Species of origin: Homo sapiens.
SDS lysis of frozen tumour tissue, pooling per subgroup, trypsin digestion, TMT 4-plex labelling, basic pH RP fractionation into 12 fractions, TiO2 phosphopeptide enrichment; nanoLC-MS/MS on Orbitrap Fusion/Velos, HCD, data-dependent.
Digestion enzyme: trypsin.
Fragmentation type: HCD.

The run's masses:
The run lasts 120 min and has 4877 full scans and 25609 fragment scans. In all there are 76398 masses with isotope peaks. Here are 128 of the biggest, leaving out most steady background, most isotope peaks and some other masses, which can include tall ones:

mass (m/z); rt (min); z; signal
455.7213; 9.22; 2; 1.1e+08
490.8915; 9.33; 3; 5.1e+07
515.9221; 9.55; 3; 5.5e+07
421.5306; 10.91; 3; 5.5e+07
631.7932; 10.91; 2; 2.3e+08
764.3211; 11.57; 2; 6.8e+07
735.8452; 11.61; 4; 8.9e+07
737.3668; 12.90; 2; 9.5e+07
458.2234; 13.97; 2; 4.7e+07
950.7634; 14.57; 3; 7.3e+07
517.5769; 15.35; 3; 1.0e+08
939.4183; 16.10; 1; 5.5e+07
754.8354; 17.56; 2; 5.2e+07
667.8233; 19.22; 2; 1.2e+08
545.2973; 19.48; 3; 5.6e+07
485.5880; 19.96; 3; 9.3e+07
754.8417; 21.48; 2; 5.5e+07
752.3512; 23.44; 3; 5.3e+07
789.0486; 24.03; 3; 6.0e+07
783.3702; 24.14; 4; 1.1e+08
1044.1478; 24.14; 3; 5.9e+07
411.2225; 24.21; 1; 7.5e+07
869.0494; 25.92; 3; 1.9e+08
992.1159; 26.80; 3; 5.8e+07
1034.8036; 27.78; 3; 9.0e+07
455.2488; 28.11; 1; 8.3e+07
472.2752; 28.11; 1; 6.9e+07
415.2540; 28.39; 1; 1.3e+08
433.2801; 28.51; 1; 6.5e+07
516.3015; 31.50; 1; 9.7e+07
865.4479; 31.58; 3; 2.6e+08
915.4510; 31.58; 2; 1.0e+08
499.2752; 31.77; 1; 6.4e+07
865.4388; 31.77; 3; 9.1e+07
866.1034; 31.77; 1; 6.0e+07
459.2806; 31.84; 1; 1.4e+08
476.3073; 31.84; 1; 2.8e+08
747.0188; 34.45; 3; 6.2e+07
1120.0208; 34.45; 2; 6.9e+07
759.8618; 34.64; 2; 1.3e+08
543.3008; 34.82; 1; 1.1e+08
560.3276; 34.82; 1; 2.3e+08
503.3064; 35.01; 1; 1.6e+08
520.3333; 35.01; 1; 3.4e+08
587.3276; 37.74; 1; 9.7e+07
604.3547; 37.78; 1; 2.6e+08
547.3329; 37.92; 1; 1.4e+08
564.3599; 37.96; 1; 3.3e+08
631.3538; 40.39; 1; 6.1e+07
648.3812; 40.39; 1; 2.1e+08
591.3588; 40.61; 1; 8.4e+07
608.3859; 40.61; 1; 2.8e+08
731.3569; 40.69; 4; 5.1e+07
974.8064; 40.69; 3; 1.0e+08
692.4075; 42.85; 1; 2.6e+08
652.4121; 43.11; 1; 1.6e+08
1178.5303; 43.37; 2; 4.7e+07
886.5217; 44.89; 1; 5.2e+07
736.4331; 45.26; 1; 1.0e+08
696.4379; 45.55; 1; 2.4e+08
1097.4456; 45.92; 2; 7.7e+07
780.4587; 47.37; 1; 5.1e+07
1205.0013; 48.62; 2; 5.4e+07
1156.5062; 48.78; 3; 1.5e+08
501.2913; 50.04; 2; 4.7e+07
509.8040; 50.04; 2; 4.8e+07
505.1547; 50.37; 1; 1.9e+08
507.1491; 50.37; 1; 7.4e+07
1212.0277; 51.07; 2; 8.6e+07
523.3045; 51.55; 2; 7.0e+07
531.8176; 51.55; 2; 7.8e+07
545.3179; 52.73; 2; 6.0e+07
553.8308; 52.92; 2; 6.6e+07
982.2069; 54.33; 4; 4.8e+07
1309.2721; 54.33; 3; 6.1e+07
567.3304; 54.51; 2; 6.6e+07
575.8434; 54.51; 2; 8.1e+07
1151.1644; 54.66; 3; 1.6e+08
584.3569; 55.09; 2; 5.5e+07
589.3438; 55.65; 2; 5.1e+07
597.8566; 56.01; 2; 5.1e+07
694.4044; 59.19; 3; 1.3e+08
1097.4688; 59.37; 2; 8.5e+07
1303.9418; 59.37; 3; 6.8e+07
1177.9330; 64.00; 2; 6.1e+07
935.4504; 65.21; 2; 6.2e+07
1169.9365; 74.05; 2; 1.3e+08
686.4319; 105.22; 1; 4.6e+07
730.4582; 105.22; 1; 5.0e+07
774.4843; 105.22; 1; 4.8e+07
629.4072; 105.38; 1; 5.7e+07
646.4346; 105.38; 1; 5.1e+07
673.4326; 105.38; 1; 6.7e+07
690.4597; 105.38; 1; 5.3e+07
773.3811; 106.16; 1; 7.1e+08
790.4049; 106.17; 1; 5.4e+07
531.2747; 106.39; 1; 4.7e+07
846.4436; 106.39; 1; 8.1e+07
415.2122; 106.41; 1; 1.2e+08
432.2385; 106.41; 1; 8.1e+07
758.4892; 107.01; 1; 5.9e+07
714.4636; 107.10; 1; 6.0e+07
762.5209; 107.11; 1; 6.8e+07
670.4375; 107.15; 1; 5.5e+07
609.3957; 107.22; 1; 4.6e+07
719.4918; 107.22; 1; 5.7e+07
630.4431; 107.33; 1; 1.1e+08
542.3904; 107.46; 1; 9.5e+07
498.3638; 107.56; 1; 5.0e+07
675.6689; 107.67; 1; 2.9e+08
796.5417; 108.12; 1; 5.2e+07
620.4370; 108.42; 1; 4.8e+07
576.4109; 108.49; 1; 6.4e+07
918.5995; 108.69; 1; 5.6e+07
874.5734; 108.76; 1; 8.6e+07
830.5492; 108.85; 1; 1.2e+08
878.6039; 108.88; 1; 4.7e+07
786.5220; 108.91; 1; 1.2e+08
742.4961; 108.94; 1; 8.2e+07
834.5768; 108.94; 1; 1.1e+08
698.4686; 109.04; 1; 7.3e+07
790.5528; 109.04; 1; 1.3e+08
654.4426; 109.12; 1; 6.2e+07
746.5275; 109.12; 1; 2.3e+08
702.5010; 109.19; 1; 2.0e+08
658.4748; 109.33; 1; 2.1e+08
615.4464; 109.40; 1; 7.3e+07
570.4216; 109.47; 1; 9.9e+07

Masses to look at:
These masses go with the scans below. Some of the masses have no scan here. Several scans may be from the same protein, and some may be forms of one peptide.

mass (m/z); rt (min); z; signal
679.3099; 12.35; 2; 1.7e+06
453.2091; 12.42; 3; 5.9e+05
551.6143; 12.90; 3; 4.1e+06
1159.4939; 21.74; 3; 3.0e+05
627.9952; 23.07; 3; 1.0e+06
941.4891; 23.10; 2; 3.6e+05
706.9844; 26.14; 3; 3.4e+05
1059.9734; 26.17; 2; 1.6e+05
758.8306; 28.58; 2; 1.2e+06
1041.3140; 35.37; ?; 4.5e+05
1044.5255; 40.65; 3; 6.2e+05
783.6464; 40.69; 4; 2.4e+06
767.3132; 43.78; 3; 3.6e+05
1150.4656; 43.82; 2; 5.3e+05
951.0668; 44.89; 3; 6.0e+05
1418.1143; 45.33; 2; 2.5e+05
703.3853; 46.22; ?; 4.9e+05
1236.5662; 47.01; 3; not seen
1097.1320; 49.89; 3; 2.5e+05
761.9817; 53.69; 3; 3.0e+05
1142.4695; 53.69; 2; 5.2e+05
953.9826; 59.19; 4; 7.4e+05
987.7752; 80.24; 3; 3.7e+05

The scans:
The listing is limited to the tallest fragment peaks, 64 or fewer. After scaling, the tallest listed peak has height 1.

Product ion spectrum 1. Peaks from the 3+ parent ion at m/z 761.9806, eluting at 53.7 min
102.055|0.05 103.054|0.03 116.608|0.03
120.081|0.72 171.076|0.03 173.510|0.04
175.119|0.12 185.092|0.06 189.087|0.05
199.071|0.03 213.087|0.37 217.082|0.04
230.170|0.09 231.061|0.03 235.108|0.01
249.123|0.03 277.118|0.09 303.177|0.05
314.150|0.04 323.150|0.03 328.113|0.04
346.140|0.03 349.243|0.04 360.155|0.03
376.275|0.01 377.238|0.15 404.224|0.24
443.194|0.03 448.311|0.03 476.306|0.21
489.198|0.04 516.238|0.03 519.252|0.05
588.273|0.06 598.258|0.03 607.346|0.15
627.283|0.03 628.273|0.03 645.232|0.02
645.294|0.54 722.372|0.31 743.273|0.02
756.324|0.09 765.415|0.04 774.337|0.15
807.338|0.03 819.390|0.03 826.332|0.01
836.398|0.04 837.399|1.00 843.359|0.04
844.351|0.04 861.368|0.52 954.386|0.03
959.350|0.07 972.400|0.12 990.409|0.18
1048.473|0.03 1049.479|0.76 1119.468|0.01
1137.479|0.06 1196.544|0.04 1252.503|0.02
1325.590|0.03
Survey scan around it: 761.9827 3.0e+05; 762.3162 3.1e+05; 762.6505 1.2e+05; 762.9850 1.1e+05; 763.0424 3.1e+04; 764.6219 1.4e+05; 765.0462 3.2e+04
ID: [TMT6plex]-FVMDDPDFESEGS[Phospho]DTQR, almost certain, 99%
Labelled peaks:
| m/z | ion |
|---|---|
| 102.055 | imm E |
| 120.081 | imm F |
| 175.119 | y1+ |
| 185.092 | DP-CO internal |
| 189.087 | ES-CO internal |
| 199.071 | ES-H2O internal |
| 213.087 | DP internal |
| 217.082 | ES internal |
| 230.170 | tag ion |
| 231.061 | DD internal |
| 249.123 | FE-CO internal |
| 277.118 | FE internal |
| 303.177 | y2+ |
| 323.150 | y6-H3PO4++ |
| 328.113 | DDP internal |
| 346.140 | VMD internal |
| 349.243 | a1+ |
| 360.155 | PDF internal |
| 377.238 | b1+ |
| 404.224 | y3+ |
| 448.311 | a2+ |
| 476.306 | b2+ |
| 489.198 | PDFE internal |
| 519.252 | y4+ |
| 588.273 | y5-H3PO4+ |
| 607.346 | b3+ |
| 645.294 | y6-H3PO4+ |
| 722.372 | b4+ |
| 743.273 | y6+ |
| 774.337 | y7-H3PO4+ |
| 819.390 | b5-H2O+ |
| 837.399 | b5+ |
| 861.368 | y8-H3PO4+ |
| 959.350 | y8+ |
| 990.409 | y9-H3PO4+ |
| 1049.479 | b7+ |
| 1137.479 | y10-H3PO4+ |
| 1196.544 | b8+ |
| 1252.503 | y11-H3PO4+ |
| 1325.590 | b9+ |

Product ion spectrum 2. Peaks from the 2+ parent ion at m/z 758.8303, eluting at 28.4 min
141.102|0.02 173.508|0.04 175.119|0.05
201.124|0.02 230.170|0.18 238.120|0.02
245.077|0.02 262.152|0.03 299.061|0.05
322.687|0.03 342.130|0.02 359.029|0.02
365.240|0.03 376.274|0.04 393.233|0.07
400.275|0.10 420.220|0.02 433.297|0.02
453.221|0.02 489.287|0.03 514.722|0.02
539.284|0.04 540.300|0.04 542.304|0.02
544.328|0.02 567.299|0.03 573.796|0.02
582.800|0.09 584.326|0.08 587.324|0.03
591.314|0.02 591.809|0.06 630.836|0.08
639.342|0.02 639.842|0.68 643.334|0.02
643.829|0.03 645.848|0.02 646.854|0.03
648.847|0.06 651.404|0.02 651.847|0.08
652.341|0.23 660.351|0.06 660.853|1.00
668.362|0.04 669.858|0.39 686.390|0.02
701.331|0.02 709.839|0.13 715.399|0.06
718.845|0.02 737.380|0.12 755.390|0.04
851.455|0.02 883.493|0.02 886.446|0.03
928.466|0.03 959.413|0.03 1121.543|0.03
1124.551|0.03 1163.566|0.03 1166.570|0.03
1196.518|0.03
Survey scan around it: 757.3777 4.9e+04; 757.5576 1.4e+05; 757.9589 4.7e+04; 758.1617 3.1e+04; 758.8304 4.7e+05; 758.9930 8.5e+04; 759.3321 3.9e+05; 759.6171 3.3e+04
ID: [TMT6plex]-YFQS[Phospho]PS[Phospho]RSR, more likely than not, 70% / [TMT6plex]-YFQS[Phospho]PSRS[Phospho]R, less likely, 15%
The doubt is over which residue is modified.
Labelled peaks (first sequence):
| m/z | ion |
|---|---|
| 175.119 | y1+ |
| 230.170 | tag ion |
| 262.152 | y2+ |
| 365.240 | a1+ |
| 393.233 | b1+ |
| 540.300 | b2+ |
| 584.326 | y5-H3PO4+ |
| 668.362 | b3+ |
| 709.839 | precursor-H3PO4++ |
| 737.380 | b4-H3PO4+ |

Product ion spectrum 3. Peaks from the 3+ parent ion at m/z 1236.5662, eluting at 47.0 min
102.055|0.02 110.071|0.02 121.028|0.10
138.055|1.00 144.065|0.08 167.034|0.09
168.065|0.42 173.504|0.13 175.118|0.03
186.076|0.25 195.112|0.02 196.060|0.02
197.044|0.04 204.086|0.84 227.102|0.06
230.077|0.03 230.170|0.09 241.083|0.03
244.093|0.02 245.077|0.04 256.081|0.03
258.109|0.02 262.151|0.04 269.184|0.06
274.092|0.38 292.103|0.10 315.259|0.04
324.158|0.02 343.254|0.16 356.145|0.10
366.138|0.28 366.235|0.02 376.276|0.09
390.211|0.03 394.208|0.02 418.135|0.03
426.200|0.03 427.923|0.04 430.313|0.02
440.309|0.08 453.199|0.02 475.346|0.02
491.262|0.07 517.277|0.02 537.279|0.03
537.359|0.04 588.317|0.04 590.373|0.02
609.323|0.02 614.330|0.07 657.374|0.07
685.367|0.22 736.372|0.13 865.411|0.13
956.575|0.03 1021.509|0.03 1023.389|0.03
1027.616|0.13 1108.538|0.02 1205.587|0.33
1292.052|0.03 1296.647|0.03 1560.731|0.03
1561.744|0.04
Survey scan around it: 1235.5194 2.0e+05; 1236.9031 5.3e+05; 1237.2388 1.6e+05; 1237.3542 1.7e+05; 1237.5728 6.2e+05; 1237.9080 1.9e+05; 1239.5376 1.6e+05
ID: [TMT6plex]-LPPPPPQAPPEEENES[Phospho]EPEEPSGVEGAAFQSR, highly likely, 90%
Labelled peaks:
| m/z | ion |
|---|---|
| 102.055 | imm E |
| 175.118 | y1+ |
| 230.170 | tag ion |
| 262.151 | y2+ |
| 315.259 | a1+ |
| 343.254 | b1+ |
| 390.211 | y3+ |
| 440.309 | b2+ |
| 537.279 | y4+ |
| 537.359 | b3+ |
| 736.372 | y7+ |
| 865.411 | y8+ |
| 956.575 | b7+ |
| 1021.509 | y10+ |
| 1027.616 | b8+ |
| 1108.538 | y11+ |
| 1205.587 | y12+ |
| 1292.052 | y24-H3PO4++ |
| 1560.731 | y15+ |
| 1561.744 | y15+ isotope |

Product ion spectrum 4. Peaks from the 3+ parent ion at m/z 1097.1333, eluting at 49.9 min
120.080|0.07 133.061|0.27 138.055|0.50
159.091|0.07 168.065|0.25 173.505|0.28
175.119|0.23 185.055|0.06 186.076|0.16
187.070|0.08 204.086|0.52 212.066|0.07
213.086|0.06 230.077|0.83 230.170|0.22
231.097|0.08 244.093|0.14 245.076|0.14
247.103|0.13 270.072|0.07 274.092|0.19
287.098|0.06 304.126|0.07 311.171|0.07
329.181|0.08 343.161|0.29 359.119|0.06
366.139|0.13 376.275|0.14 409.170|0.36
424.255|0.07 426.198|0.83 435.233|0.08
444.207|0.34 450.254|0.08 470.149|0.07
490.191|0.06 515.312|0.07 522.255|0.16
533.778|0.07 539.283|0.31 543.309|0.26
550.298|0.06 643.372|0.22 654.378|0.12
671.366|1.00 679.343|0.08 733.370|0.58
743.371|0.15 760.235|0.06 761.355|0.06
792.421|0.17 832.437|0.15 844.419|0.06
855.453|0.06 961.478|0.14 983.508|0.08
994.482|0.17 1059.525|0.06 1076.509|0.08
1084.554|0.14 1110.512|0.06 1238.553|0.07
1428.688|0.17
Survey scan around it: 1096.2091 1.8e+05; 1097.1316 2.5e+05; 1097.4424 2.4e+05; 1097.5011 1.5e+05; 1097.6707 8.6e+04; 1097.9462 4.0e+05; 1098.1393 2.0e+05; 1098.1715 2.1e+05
ID: [TMT6plex]-AGGGAQPSQTATGDPS[Phospho]DEDEDSDLEEFVR, highly likely, 85%
Labelled peaks:
| m/z | ion |
|---|---|
| 120.080 | imm F |
| 175.119 | y1+ |
| 230.170 | tag ion |
| 515.312 | a5+ |
| 543.309 | b5+ |
| 550.298 | y4+ |
| 643.372 | a6+ |
| 671.366 | b6+ |
| 679.343 | y5+ |
| 792.421 | y6+ |
| 855.453 | b8+ |
| 983.508 | b9+ |
| 994.482 | y8+ |
| 1084.554 | b10+ |
| 1238.553 | y10+ |
| 1428.688 | b14+ |

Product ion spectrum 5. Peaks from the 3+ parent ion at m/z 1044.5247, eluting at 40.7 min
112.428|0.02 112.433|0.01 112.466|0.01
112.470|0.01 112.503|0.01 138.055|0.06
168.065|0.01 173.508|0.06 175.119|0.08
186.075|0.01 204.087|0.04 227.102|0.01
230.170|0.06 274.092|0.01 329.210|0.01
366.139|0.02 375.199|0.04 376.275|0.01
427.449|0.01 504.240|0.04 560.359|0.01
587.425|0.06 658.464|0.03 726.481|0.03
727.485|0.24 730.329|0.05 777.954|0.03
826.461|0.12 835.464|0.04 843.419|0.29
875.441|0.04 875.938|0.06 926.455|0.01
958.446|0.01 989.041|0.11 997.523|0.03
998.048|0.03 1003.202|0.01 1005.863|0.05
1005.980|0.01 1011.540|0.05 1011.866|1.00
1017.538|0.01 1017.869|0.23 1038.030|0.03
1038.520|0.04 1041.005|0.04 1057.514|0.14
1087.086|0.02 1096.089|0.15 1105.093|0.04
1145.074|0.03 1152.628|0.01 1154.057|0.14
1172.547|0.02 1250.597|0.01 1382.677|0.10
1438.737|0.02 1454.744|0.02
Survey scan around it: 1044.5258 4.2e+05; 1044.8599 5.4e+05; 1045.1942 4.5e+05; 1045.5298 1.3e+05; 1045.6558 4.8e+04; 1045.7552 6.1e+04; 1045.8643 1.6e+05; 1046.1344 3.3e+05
ID: [TMT6plex]-K[TMT6plex]AS[Phospho]PEAASTPRDPIDVDLPEEAER, almost certain, 99%
Labelled peaks:
| m/z | ion |
|---|---|
| 175.119 | y1+ |
| 227.102 | PE internal |
| 230.170 | tag ion |
| 375.199 | y3+ |
| 504.240 | y4+ |
| 587.425 | b1+ |
| 658.464 | b2+ |
| 727.485 | b3-H3PO4+ |
| 730.329 | y6+ |
| 826.461 | b12-H3PO4++ |
| 843.419 | y7+ |
| 875.441 | b12++ |
| 875.938 | y15++ |
| 926.455 | y16++ |
| 958.446 | y8+ |
| 989.041 | b15-H3PO4++ |
| 1011.866 | precursor-H3PO4+++ |
| 1038.030 | b15++ |
| 1038.520 | precursor-H2O+++ |
| 1041.005 | y19++ |
| 1057.514 | y9+ |
| 1096.089 | b17-H3PO4++ |
| 1145.074 | b17++ |
| 1152.628 | b18-H3PO4++ |
| 1154.057 | y21++ |
| 1172.547 | y10+ |
| 1382.677 | y12+ |

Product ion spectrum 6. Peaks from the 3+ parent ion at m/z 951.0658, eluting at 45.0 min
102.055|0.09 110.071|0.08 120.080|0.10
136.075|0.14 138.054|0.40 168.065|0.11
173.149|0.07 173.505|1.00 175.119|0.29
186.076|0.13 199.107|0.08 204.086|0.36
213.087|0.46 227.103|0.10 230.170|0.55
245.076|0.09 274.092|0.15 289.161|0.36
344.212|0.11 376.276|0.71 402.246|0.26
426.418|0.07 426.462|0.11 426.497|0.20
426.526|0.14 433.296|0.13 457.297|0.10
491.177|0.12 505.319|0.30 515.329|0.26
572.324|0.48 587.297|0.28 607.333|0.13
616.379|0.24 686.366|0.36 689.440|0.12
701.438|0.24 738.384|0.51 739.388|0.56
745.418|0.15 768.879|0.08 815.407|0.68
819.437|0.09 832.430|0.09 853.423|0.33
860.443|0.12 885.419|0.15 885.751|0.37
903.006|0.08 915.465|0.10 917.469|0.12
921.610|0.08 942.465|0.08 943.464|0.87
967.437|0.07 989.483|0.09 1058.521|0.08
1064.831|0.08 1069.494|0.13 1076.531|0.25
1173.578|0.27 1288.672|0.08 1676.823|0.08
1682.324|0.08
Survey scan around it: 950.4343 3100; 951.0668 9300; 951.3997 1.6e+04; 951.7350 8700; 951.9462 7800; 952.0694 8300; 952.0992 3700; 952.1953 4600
ID: [TMT6plex]-NLDNEQPDY[Phospho]DM[Oxidation]DSEDETLLNR, more likely than not, 70% / [TMT6plex]-NLDNEQPDYDM[Oxidation]DS[Phospho]EDETLLNR, less likely, 15% / [TMT6plex]-NLDNEQP[Oxidation]DY[Phospho]DMDSEDETLLNR, less likely, 10%
The doubt is over which residue is modified.
Labelled peaks (first sequence):
| m/z | ion |
|---|---|
| 102.055 | imm E |
| 136.075 | imm Y |
| 175.119 | y1+ |
| 230.170 | tag ion |
| 289.161 | y2+ |
| 344.212 | b1+ |
| 402.246 | y3+ |
| 457.297 | b2+ |
| 515.329 | y4+ |
| 572.324 | b3+ |
| 616.379 | y5+ |
| 686.366 | b4+ |
| 745.418 | y6+ |
| 815.407 | b5+ |
| 860.443 | y7+ |
| 915.465 | a6+ |
| 943.464 | b6+ |
| 989.483 | y8+ |

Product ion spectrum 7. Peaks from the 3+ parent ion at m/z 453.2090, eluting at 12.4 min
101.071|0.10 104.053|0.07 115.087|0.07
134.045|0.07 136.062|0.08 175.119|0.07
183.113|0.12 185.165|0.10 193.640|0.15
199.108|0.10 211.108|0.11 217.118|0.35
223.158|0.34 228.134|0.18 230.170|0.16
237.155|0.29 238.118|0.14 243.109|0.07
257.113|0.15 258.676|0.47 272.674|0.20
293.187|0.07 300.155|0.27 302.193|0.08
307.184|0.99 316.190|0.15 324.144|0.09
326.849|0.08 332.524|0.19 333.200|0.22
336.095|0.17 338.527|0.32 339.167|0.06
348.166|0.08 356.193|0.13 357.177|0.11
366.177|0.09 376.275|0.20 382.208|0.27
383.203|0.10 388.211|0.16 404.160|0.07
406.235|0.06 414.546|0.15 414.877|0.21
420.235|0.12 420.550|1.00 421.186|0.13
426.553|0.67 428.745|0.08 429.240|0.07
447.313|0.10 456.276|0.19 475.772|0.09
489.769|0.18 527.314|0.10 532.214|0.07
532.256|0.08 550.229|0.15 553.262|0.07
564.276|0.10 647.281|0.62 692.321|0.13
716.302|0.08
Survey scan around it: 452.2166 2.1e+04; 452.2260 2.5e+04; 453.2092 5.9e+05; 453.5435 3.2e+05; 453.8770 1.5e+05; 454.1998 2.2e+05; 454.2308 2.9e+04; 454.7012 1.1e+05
ID: [TMT6plex]-RSAS[Phospho]PERMD, almost certain, 99%
Labelled peaks:
| m/z | ion |
|---|---|
| 104.053 | imm M |
| 134.045 | y1+ |
| 193.640 | b1++ |
| 230.170 | tag ion |
| 237.155 | b2++ |
| 272.674 | b3++ |
| 307.184 | b4-H3PO4++ |
| 324.144 | y5++ |
| 336.095 | AS[Phospho]P internal |
| 383.203 | PER internal |
| 404.160 | y3-NH3+ |
| 420.235 | b6-H3PO4++ |
| 420.550 | precursor-H3PO4+++ |
| 421.186 | y3+ |
| 456.276 | b2-NH3+ |
| 527.314 | b3-NH3+ |
| 532.214 | y4-H2O+ |
| 550.229 | y4+ |
| 647.281 | y5+ |
| 716.302 | y6-H3PO4+ |

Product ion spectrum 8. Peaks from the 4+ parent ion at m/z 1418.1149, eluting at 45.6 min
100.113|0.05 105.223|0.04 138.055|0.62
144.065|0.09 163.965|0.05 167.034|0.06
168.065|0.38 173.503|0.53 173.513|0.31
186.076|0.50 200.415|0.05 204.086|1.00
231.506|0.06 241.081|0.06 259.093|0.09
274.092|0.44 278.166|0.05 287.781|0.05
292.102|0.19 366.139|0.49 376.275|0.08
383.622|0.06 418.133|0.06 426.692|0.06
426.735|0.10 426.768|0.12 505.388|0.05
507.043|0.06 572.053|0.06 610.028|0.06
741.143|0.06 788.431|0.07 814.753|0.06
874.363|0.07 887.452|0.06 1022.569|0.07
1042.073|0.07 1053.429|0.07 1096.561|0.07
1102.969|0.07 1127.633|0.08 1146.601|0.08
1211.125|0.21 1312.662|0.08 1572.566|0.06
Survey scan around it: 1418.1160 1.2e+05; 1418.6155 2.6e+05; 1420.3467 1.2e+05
ID: unassigned

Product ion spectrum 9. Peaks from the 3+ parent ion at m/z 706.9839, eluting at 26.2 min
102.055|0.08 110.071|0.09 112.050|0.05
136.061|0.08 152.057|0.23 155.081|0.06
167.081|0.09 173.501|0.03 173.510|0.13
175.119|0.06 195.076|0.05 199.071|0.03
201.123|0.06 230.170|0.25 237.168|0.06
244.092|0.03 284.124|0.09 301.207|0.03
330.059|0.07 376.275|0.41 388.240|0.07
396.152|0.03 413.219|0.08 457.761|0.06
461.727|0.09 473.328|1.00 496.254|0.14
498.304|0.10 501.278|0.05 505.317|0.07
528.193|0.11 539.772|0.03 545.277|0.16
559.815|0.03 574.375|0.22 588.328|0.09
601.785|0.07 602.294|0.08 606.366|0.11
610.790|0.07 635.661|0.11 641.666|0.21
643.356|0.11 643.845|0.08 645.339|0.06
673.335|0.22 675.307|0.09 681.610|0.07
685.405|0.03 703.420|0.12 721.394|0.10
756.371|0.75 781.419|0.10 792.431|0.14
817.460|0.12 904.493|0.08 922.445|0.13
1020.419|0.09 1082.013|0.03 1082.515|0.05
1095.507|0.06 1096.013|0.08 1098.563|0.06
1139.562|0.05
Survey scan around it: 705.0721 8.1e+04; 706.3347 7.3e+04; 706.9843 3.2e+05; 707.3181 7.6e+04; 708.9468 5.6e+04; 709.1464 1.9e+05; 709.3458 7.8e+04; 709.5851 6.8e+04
ID: [TMT6plex]-AEDGAT[Phospho]PS[Phospho]PSNETPK[TMT6plex], almost certain, 99%
Labelled peaks:
| m/z | ion |
|---|---|
| 102.055 | imm E |
| 230.170 | tag ion |
| 237.168 | y2++ |
| 244.092 | NE internal |
| 301.207 | b1+ |
| 376.275 | y1+ |
| 473.328 | y2+ |
| 501.278 | y7++ |
| 545.277 | b3+ |
| 574.375 | y3+ |
| 602.294 | b4+ |
| 645.339 | a5+ |
| 673.335 | b5+ |
| 685.405 | y4-H2O+ |
| 703.420 | y4+ |
| 756.371 | b6-H3PO4+ |
| 817.460 | y5+ |
| 904.493 | y6+ |
| 1020.419 | b8-H3PO4+ |

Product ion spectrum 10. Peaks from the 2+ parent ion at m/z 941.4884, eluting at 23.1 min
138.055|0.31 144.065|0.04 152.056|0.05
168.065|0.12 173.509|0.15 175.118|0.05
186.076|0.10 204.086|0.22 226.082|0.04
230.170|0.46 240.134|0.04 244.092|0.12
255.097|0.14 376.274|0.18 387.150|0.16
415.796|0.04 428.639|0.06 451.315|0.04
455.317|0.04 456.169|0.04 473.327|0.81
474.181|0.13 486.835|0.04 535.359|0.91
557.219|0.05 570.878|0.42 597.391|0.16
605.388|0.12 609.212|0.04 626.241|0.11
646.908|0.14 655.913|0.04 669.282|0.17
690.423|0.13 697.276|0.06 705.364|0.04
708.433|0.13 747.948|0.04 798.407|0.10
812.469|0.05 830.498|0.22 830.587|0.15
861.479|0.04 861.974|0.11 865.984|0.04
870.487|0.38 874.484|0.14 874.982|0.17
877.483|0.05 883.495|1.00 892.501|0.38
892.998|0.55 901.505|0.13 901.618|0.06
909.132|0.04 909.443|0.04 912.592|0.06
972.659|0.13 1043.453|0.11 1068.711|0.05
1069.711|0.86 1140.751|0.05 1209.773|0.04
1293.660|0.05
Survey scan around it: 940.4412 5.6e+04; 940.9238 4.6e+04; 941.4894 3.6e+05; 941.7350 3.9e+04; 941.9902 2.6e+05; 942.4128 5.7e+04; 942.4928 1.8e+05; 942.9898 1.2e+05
ID: [Acetyl]-TENSTS[Phospho]APAAK[TMT6plex]PK[TMT6plex], almost certain, 98%
Labelled peaks:
| m/z | ion |
|---|---|
| 144.065 | b1+ |
| 226.082 | EN-H2O internal |
| 230.170 | tag ion |
| 240.134 | APA internal |
| 244.092 | EN internal |
| 255.097 | b2-H2O+ |
| 376.274 | y1+ |
| 387.150 | b3+ |
| 455.317 | y2-H2O+ |
| 456.169 | b4-H2O+ |
| 473.327 | y2+ |
| 474.181 | b4+ |
| 535.359 | y6++ |
| 557.219 | b5-H2O+ |
| 570.878 | y7++ |
| 597.391 | PAAK[TMT6plex] internal |
| 605.388 | y8-H3PO4++ |
| 655.913 | y9-H3PO4++ |
| 830.587 | y3+ |
| 892.501 | precursor-H3PO4++ |
| 892.998 | precursor-H3PO4++ isotope |
| 901.618 | y4+ |
| 972.659 | y5+ |
| 1069.711 | y6+ |
| 1140.751 | y7+ |
| 1209.773 | y8-H3PO4+ |

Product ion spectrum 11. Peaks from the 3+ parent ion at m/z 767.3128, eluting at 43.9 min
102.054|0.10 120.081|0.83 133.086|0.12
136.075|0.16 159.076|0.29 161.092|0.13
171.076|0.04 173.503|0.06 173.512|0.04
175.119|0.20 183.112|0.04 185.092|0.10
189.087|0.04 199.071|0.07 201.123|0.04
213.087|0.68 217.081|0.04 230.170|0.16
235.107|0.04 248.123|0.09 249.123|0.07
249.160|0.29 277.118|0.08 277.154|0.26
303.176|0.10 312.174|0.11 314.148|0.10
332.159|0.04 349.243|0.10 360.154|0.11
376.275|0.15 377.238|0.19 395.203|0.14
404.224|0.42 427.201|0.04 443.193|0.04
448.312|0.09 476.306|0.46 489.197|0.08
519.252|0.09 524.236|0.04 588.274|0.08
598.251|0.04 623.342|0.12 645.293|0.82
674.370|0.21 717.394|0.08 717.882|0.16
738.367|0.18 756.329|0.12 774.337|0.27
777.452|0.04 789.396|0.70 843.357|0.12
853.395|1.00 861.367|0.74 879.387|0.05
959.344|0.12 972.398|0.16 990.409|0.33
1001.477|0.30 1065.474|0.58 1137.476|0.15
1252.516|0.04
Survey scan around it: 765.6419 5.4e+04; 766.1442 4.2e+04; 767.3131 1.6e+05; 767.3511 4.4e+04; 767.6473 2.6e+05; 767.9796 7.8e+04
Against scan 1, the neutral mass is about 16.00 Da heavier. Recurring here: that scan's b1+, b2+, y1+, y2+, y3+, y4+ and y8+. Shifted by that mass: scan 1's b3+ to 623.342, b4+ to 738.367, b5+ to 853.395, b7+ to 1065.474.
ID: [TMT6plex]-FVM[Oxidation]DDPDFESEGS[Phospho]DTQR, almost certain, 99%
Labelled peaks:
| m/z | ion |
|---|---|
| 102.054 | imm E |
| 120.081 | imm F |
| 175.119 | y1+ |
| 185.092 | DP-CO internal |
| 189.087 | ES-CO internal |
| 199.071 | ES-H2O internal |
| 213.087 | DP internal |
| 217.081 | ES internal |
| 230.170 | tag ion |
| 249.123 | FE-CO internal |
| 277.118 | FE internal |
| 303.176 | y2+ |
| 349.243 | a1+ |
| 360.154 | PDF internal |
| 377.238 | b1+ |
| 404.224 | y3+ |
| 448.312 | a2+ |
| 476.306 | b2+ |
| 489.197 | PDFE internal |
| 519.252 | y4+ |
| 588.274 | y5-H3PO4+ |
| 623.342 | b3+ |
| 645.293 | y6-H3PO4+ |
| 674.370 | b4-CH4SO+ |
| 738.367 | b4+ |
| 774.337 | y7-H3PO4+ |
| 789.396 | b5-CH4SO+ |
| 853.395 | b5+ |
| 861.367 | y8-H3PO4+ |
| 959.344 | y8+ |
| 990.409 | y9-H3PO4+ |
| 1001.477 | b7-CH4SO+ |
| 1065.474 | b7+ |
| 1137.476 | y10-H3PO4+ |
| 1252.516 | y11-H3PO4+ |

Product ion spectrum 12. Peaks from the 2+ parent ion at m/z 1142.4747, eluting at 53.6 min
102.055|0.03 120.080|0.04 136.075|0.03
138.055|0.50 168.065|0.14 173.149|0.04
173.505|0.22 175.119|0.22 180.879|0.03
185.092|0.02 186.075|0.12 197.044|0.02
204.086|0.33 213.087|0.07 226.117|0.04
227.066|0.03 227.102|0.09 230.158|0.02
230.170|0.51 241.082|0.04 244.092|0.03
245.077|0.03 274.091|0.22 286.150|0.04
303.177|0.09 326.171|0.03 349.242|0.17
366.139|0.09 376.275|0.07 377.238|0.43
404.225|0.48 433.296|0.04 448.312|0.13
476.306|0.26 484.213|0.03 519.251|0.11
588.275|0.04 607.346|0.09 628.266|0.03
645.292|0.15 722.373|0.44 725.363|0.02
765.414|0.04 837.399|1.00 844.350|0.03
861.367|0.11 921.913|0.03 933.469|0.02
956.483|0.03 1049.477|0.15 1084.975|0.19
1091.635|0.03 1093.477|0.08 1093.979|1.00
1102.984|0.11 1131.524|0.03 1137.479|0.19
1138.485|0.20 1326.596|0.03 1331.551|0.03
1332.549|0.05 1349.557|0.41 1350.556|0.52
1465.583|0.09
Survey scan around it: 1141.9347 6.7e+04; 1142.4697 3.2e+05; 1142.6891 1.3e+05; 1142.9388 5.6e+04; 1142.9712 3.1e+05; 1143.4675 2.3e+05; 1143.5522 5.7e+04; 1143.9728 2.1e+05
Same neutral mass as scan 1, at another charge and at about the same time. Shared peaks include that scan's b3+, b4+, b5+, b7+, y1+, y2+, y3+ and y4+.
ID: [TMT6plex]-FVMDDPDFESEGS[Phospho]DTQR, highly likely, 90%
Labelled peaks:
| m/z | ion |
|---|---|
| 102.055 | imm E |
| 120.080 | imm F |
| 175.119 | y1+ |
| 185.092 | DP-CO internal |
| 213.087 | DP internal |
| 230.170 | tag ion |
| 286.150 | y2-NH3+ |
| 303.177 | y2+ |
| 349.242 | a1+ |
| 377.238 | b1+ |
| 404.225 | y3+ |
| 448.312 | a2+ |
| 476.306 | b2+ |
| 519.251 | y4+ |
| 588.275 | y5-H3PO4+ |
| 607.346 | b3+ |
| 645.292 | y6-H3PO4+ |
| 722.373 | b4+ |
| 837.399 | b5+ |
| 861.367 | y8-H3PO4+ |
| 1049.477 | b7+ |
| 1093.477 | precursor-H3PO4++ |
| 1137.479 | y10-H3PO4+ |
| 1138.485 | y10-H3PO4+ isotope |
| 1349.557 | y12-H3PO4+ |
| 1350.556 | y12-H3PO4+ isotope |

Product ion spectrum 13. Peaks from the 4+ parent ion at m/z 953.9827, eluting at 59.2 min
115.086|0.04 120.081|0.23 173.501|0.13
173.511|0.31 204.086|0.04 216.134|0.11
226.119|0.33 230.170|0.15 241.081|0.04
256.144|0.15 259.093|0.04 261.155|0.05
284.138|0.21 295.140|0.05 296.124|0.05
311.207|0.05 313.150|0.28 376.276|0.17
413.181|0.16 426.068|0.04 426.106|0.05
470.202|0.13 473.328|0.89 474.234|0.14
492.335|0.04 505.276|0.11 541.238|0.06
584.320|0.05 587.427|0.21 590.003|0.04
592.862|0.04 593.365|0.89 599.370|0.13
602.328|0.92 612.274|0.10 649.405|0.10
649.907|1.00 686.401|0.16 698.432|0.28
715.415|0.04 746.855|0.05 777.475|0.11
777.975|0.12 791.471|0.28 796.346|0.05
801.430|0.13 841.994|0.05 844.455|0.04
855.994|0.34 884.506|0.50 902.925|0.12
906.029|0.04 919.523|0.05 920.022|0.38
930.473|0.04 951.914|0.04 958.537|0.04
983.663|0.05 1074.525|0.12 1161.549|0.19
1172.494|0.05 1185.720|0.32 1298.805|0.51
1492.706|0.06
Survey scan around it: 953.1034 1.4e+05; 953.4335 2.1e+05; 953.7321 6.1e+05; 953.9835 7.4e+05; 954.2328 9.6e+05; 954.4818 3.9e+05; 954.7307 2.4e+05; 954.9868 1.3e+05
ID: [TMT6plex]-K[TMT6plex]PSLVSDLPWEGAAPQSPSFSGSEDSGS[Phospho]PK[TMT6plex] picked at isotope +1, almost certain, 98%
Labelled peaks:
| m/z | ion |
|---|---|
| 120.081 | imm F |
| 226.119 | PQ internal |
| 230.170 | tag ion |
| 256.144 | PW-CO internal |
| 284.138 | PW internal |
| 295.140 | PQS-H2O internal |
| 313.150 | PQS internal |
| 376.276 | y1+ |
| 413.181 | PWE internal |
| 470.202 | PWEG internal |
| 473.328 | y2+ |
| 492.335 | b5++ |
| 541.238 | PWEGA internal |
| 587.427 | b1+ |
| 593.365 | b7++ |
| 599.370 | y4-H3PO4+ |
| 612.274 | PWEGAA internal |
| 649.907 | b8++ |
| 686.401 | y5-H3PO4+ |
| 698.432 | b9++ |
| 746.855 | y13-H3PO4++ |
| 791.471 | b10++ |
| 801.430 | y6-H3PO4+ |
| 855.994 | b11++ |
| 884.506 | b12++ |
| 902.925 | y16-H3PO4++ |
| 920.022 | b13++ |
| 930.473 | y7-H3PO4+ |
| 951.914 | y16++ |
| 983.663 | b5+ |
| 1074.525 | y9-H3PO4+ |
| 1161.549 | y10-H3PO4+ |
| 1172.494 | y9+ |
| 1185.720 | b7+ |
| 1298.805 | b8+ |
| 1492.706 | y13-H3PO4+ |

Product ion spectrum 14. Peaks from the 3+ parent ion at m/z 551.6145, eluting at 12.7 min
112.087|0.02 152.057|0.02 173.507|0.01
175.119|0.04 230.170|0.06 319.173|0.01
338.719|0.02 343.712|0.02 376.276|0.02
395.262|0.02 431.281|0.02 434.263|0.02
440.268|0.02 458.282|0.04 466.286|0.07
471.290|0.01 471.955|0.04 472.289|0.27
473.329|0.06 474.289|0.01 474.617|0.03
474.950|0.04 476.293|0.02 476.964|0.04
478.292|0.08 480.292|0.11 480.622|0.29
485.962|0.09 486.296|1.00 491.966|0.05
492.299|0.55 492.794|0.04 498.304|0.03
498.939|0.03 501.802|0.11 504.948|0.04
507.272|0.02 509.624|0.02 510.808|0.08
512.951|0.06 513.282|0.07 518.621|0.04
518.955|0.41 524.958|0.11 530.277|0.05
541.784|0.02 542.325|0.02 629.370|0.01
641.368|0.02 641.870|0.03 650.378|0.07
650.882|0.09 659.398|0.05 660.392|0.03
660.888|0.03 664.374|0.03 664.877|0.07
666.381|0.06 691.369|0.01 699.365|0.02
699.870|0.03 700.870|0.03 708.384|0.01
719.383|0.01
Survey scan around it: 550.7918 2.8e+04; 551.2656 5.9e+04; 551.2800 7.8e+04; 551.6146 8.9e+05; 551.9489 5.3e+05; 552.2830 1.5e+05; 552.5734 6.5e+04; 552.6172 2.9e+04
ID: [TMT6plex]-SRS[Phospho]GS[Phospho]IK[TMT6plex]GSR, about even, 50% / [TMT6plex]-S[Phospho]RSGS[Phospho]IK[TMT6plex]GSR, less likely, 35%
The doubt is over which residue is modified.
Labelled peaks (first sequence):
| m/z | ion |
|---|---|
| 112.087 | imm R-NH3 |
| 175.119 | y1+ |
| 230.170 | tag ion |
| 319.173 | y3+ |
| 338.719 | y4++ |
| 395.262 | y5++ |
| 458.282 | y7-H3PO4++ |
| 507.272 | y7++ |
| 518.955 | precursor-H3PO4+++ |
| 541.784 | y8-H3PO4++ |
| 542.325 | b3-H3PO4+ |

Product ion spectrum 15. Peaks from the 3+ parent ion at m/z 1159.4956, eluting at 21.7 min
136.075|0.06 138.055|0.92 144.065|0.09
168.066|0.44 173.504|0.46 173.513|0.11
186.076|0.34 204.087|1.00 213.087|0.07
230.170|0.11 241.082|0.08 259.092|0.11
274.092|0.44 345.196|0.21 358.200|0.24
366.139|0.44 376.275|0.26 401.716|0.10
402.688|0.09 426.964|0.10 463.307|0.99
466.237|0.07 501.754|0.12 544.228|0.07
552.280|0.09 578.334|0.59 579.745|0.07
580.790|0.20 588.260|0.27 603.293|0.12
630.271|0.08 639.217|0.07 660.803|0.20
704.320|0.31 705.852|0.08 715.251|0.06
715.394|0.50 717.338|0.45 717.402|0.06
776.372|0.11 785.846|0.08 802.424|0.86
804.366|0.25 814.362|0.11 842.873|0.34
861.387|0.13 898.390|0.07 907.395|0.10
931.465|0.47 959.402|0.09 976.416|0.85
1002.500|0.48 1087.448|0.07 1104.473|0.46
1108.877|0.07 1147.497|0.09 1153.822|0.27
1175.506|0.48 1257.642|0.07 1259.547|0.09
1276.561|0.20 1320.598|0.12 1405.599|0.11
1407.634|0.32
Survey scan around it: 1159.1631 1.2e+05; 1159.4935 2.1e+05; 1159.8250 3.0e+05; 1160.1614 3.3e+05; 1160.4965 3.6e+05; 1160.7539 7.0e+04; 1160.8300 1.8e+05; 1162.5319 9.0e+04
ID: [TMT6plex]-DSGNNSGDQATEEEEGGYSC[Carbamidomethyl]GTAESHDSK[TMT6plex], almost certain, 99%
Labelled peaks:
| m/z | ion |
|---|---|
| 136.075 | imm Y |
| 230.170 | tag ion |
| 241.082 | EE-H2O internal |
| 259.092 | EE internal |
| 345.196 | b1+ |
| 358.200 | y4++ |
| 376.275 | y1+ |
| 401.716 | y5++ |
| 463.307 | y2+ |
| 466.237 | y6++ |
| 501.754 | y7++ |
| 552.280 | y8++ |
| 578.334 | y3+ |
| 580.790 | y9++ |
| 603.293 | b4+ |
| 660.803 | y10++ |
| 704.320 | y11++ |
| 715.394 | y4+ |
| 717.338 | b5+ |
| 776.372 | a6+ |
| 785.846 | y12++ |
| 802.424 | y5+ |
| 804.366 | b6+ |
| 814.362 | y13++ |
| 842.873 | y14++ |
| 861.387 | b7+ |
| 898.390 | y15-H2O++ |
| 907.395 | y15++ |
| 931.465 | y6+ |
| 976.416 | b8+ |
| 1002.500 | y7+ |
| 1087.448 | b9-NH3+ |
| 1104.473 | b9+ |
| 1153.822 | precursor-NH3+++ |
| 1175.506 | b10+ |
| 1276.561 | b11+ |
| 1320.598 | y10+ |
| 1405.599 | b12+ |
| 1407.634 | y11+ |

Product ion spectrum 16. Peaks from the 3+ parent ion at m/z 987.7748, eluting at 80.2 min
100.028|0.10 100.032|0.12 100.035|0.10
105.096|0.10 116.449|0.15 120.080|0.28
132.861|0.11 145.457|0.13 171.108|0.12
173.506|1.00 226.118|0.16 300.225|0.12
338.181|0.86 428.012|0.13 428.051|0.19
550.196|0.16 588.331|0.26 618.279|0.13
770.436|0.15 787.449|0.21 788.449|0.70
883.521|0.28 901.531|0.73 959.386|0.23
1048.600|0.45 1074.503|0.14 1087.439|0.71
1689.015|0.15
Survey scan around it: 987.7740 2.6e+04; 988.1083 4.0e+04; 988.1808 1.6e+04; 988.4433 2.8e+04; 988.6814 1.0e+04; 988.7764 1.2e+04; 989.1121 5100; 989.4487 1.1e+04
ID: [TMT6plex]-ATWLSLFSSEES[Phospho]NLGANNYDDYR, about even, 40% / [TMT6plex]-ATWLSLFSS[Phospho]EESNLGANNYDDYR, less likely, 35% / [TMT6plex]-ATWLSLFS[Phospho]SEESNLGANNYDDYR, less likely, 15%
The doubt is over which residue is modified.
Labelled peaks (first sequence):
| m/z | ion |
|---|---|
| 120.080 | imm F |
| 338.181 | y2+ |
| 588.331 | b3+ |
| 770.436 | b5-H2O+ |
| 788.449 | b5+ |
| 883.521 | b6-H2O+ |
| 901.531 | b6+ |
| 959.386 | y7+ |
| 1048.600 | b7+ |
| 1087.439 | y9+ |

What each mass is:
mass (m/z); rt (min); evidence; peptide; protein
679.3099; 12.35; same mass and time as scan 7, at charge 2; [TMT6plex]-RSAS[Phospho]PERMD; SRSF7
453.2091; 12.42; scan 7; [TMT6plex]-RSAS[Phospho]PERMD; SRSF7
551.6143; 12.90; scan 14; [TMT6plex]-SRS[Phospho]GS[Phospho]IK[TMT6plex]GSR (site uncertain); SRSF7
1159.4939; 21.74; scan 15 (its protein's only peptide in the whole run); [TMT6plex]-DSGNNSGDQATEEEEGGYSC[Carbamidomethyl]GTAESHDSK[TMT6plex]; TGS1 (rests on one peptide)
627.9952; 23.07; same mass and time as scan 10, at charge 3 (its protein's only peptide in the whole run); [Acetyl]-TENSTS[Phospho]APAAK[TMT6plex]PK[TMT6plex]; H1-0 (rests on one peptide)
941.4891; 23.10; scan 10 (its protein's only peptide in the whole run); [Acetyl]-TENSTS[Phospho]APAAK[TMT6plex]PK[TMT6plex]; H1-0 (rests on one peptide)
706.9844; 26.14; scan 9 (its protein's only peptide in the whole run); [TMT6plex]-AEDGAT[Phospho]PS[Phospho]PSNETPK[TMT6plex]; MARCKS (rests on one peptide)
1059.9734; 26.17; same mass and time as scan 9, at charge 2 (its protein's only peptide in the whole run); [TMT6plex]-AEDGAT[Phospho]PS[Phospho]PSNETPK[TMT6plex]; MARCKS (rests on one peptide)
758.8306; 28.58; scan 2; [TMT6plex]-YFQS[Phospho]PS[Phospho]RSR (site uncertain); SRSF7
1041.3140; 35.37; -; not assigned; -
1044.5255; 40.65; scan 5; [TMT6plex]-K[TMT6plex]AS[Phospho]PEAASTPRDPIDVDLPEEAER; PML
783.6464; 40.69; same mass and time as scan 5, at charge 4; [TMT6plex]-K[TMT6plex]AS[Phospho]PEAASTPRDPIDVDLPEEAER; PML
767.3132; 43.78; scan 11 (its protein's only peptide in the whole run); [TMT6plex]-FVM[Oxidation]DDPDFESEGS[Phospho]DTQR; RABL6 (rests on one peptide)
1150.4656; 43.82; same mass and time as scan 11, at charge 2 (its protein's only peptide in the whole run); [TMT6plex]-FVM[Oxidation]DDPDFESEGS[Phospho]DTQR; RABL6 (rests on one peptide)
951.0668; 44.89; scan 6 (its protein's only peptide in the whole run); [TMT6plex]-NLDNEQPDY[Phospho]DM[Oxidation]DSEDETLLNR (site uncertain); EPC2 (rests on one peptide)
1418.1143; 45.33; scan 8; not assigned; -
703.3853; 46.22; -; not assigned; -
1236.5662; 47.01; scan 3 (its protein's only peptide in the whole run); [TMT6plex]-LPPPPPQAPPEEENES[Phospho]EPEEPSGVEGAAFQSR; KDM1A (rests on one peptide)
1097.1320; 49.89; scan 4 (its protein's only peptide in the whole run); [TMT6plex]-AGGGAQPSQTATGDPS[Phospho]DEDEDSDLEEFVR; UVSSA (rests on one peptide)
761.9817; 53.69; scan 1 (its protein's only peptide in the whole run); [TMT6plex]-FVMDDPDFESEGS[Phospho]DTQR; RABL6 (rests on one peptide)
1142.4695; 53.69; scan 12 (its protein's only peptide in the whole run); [TMT6plex]-FVMDDPDFESEGS[Phospho]DTQR; RABL6 (rests on one peptide)
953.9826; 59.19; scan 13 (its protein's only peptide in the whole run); [TMT6plex]-K[TMT6plex]PSLVSDLPWEGAAPQSPSFSGSEDSGS[Phospho]PK[TMT6plex] picked at isotope +1; SNTB2 (rests on one peptide)
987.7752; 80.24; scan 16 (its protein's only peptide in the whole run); [TMT6plex]-ATWLSLFSSEES[Phospho]NLGANNYDDYR (site uncertain); VTN (rests on one peptide)

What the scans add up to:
- Scans 2, 7 and 14: 3 peptides of Serine/arginine-rich splicing factor 7 (SRSF7, Q16629). These scans cover residues 179-197 and 230-238 of its 238 residues.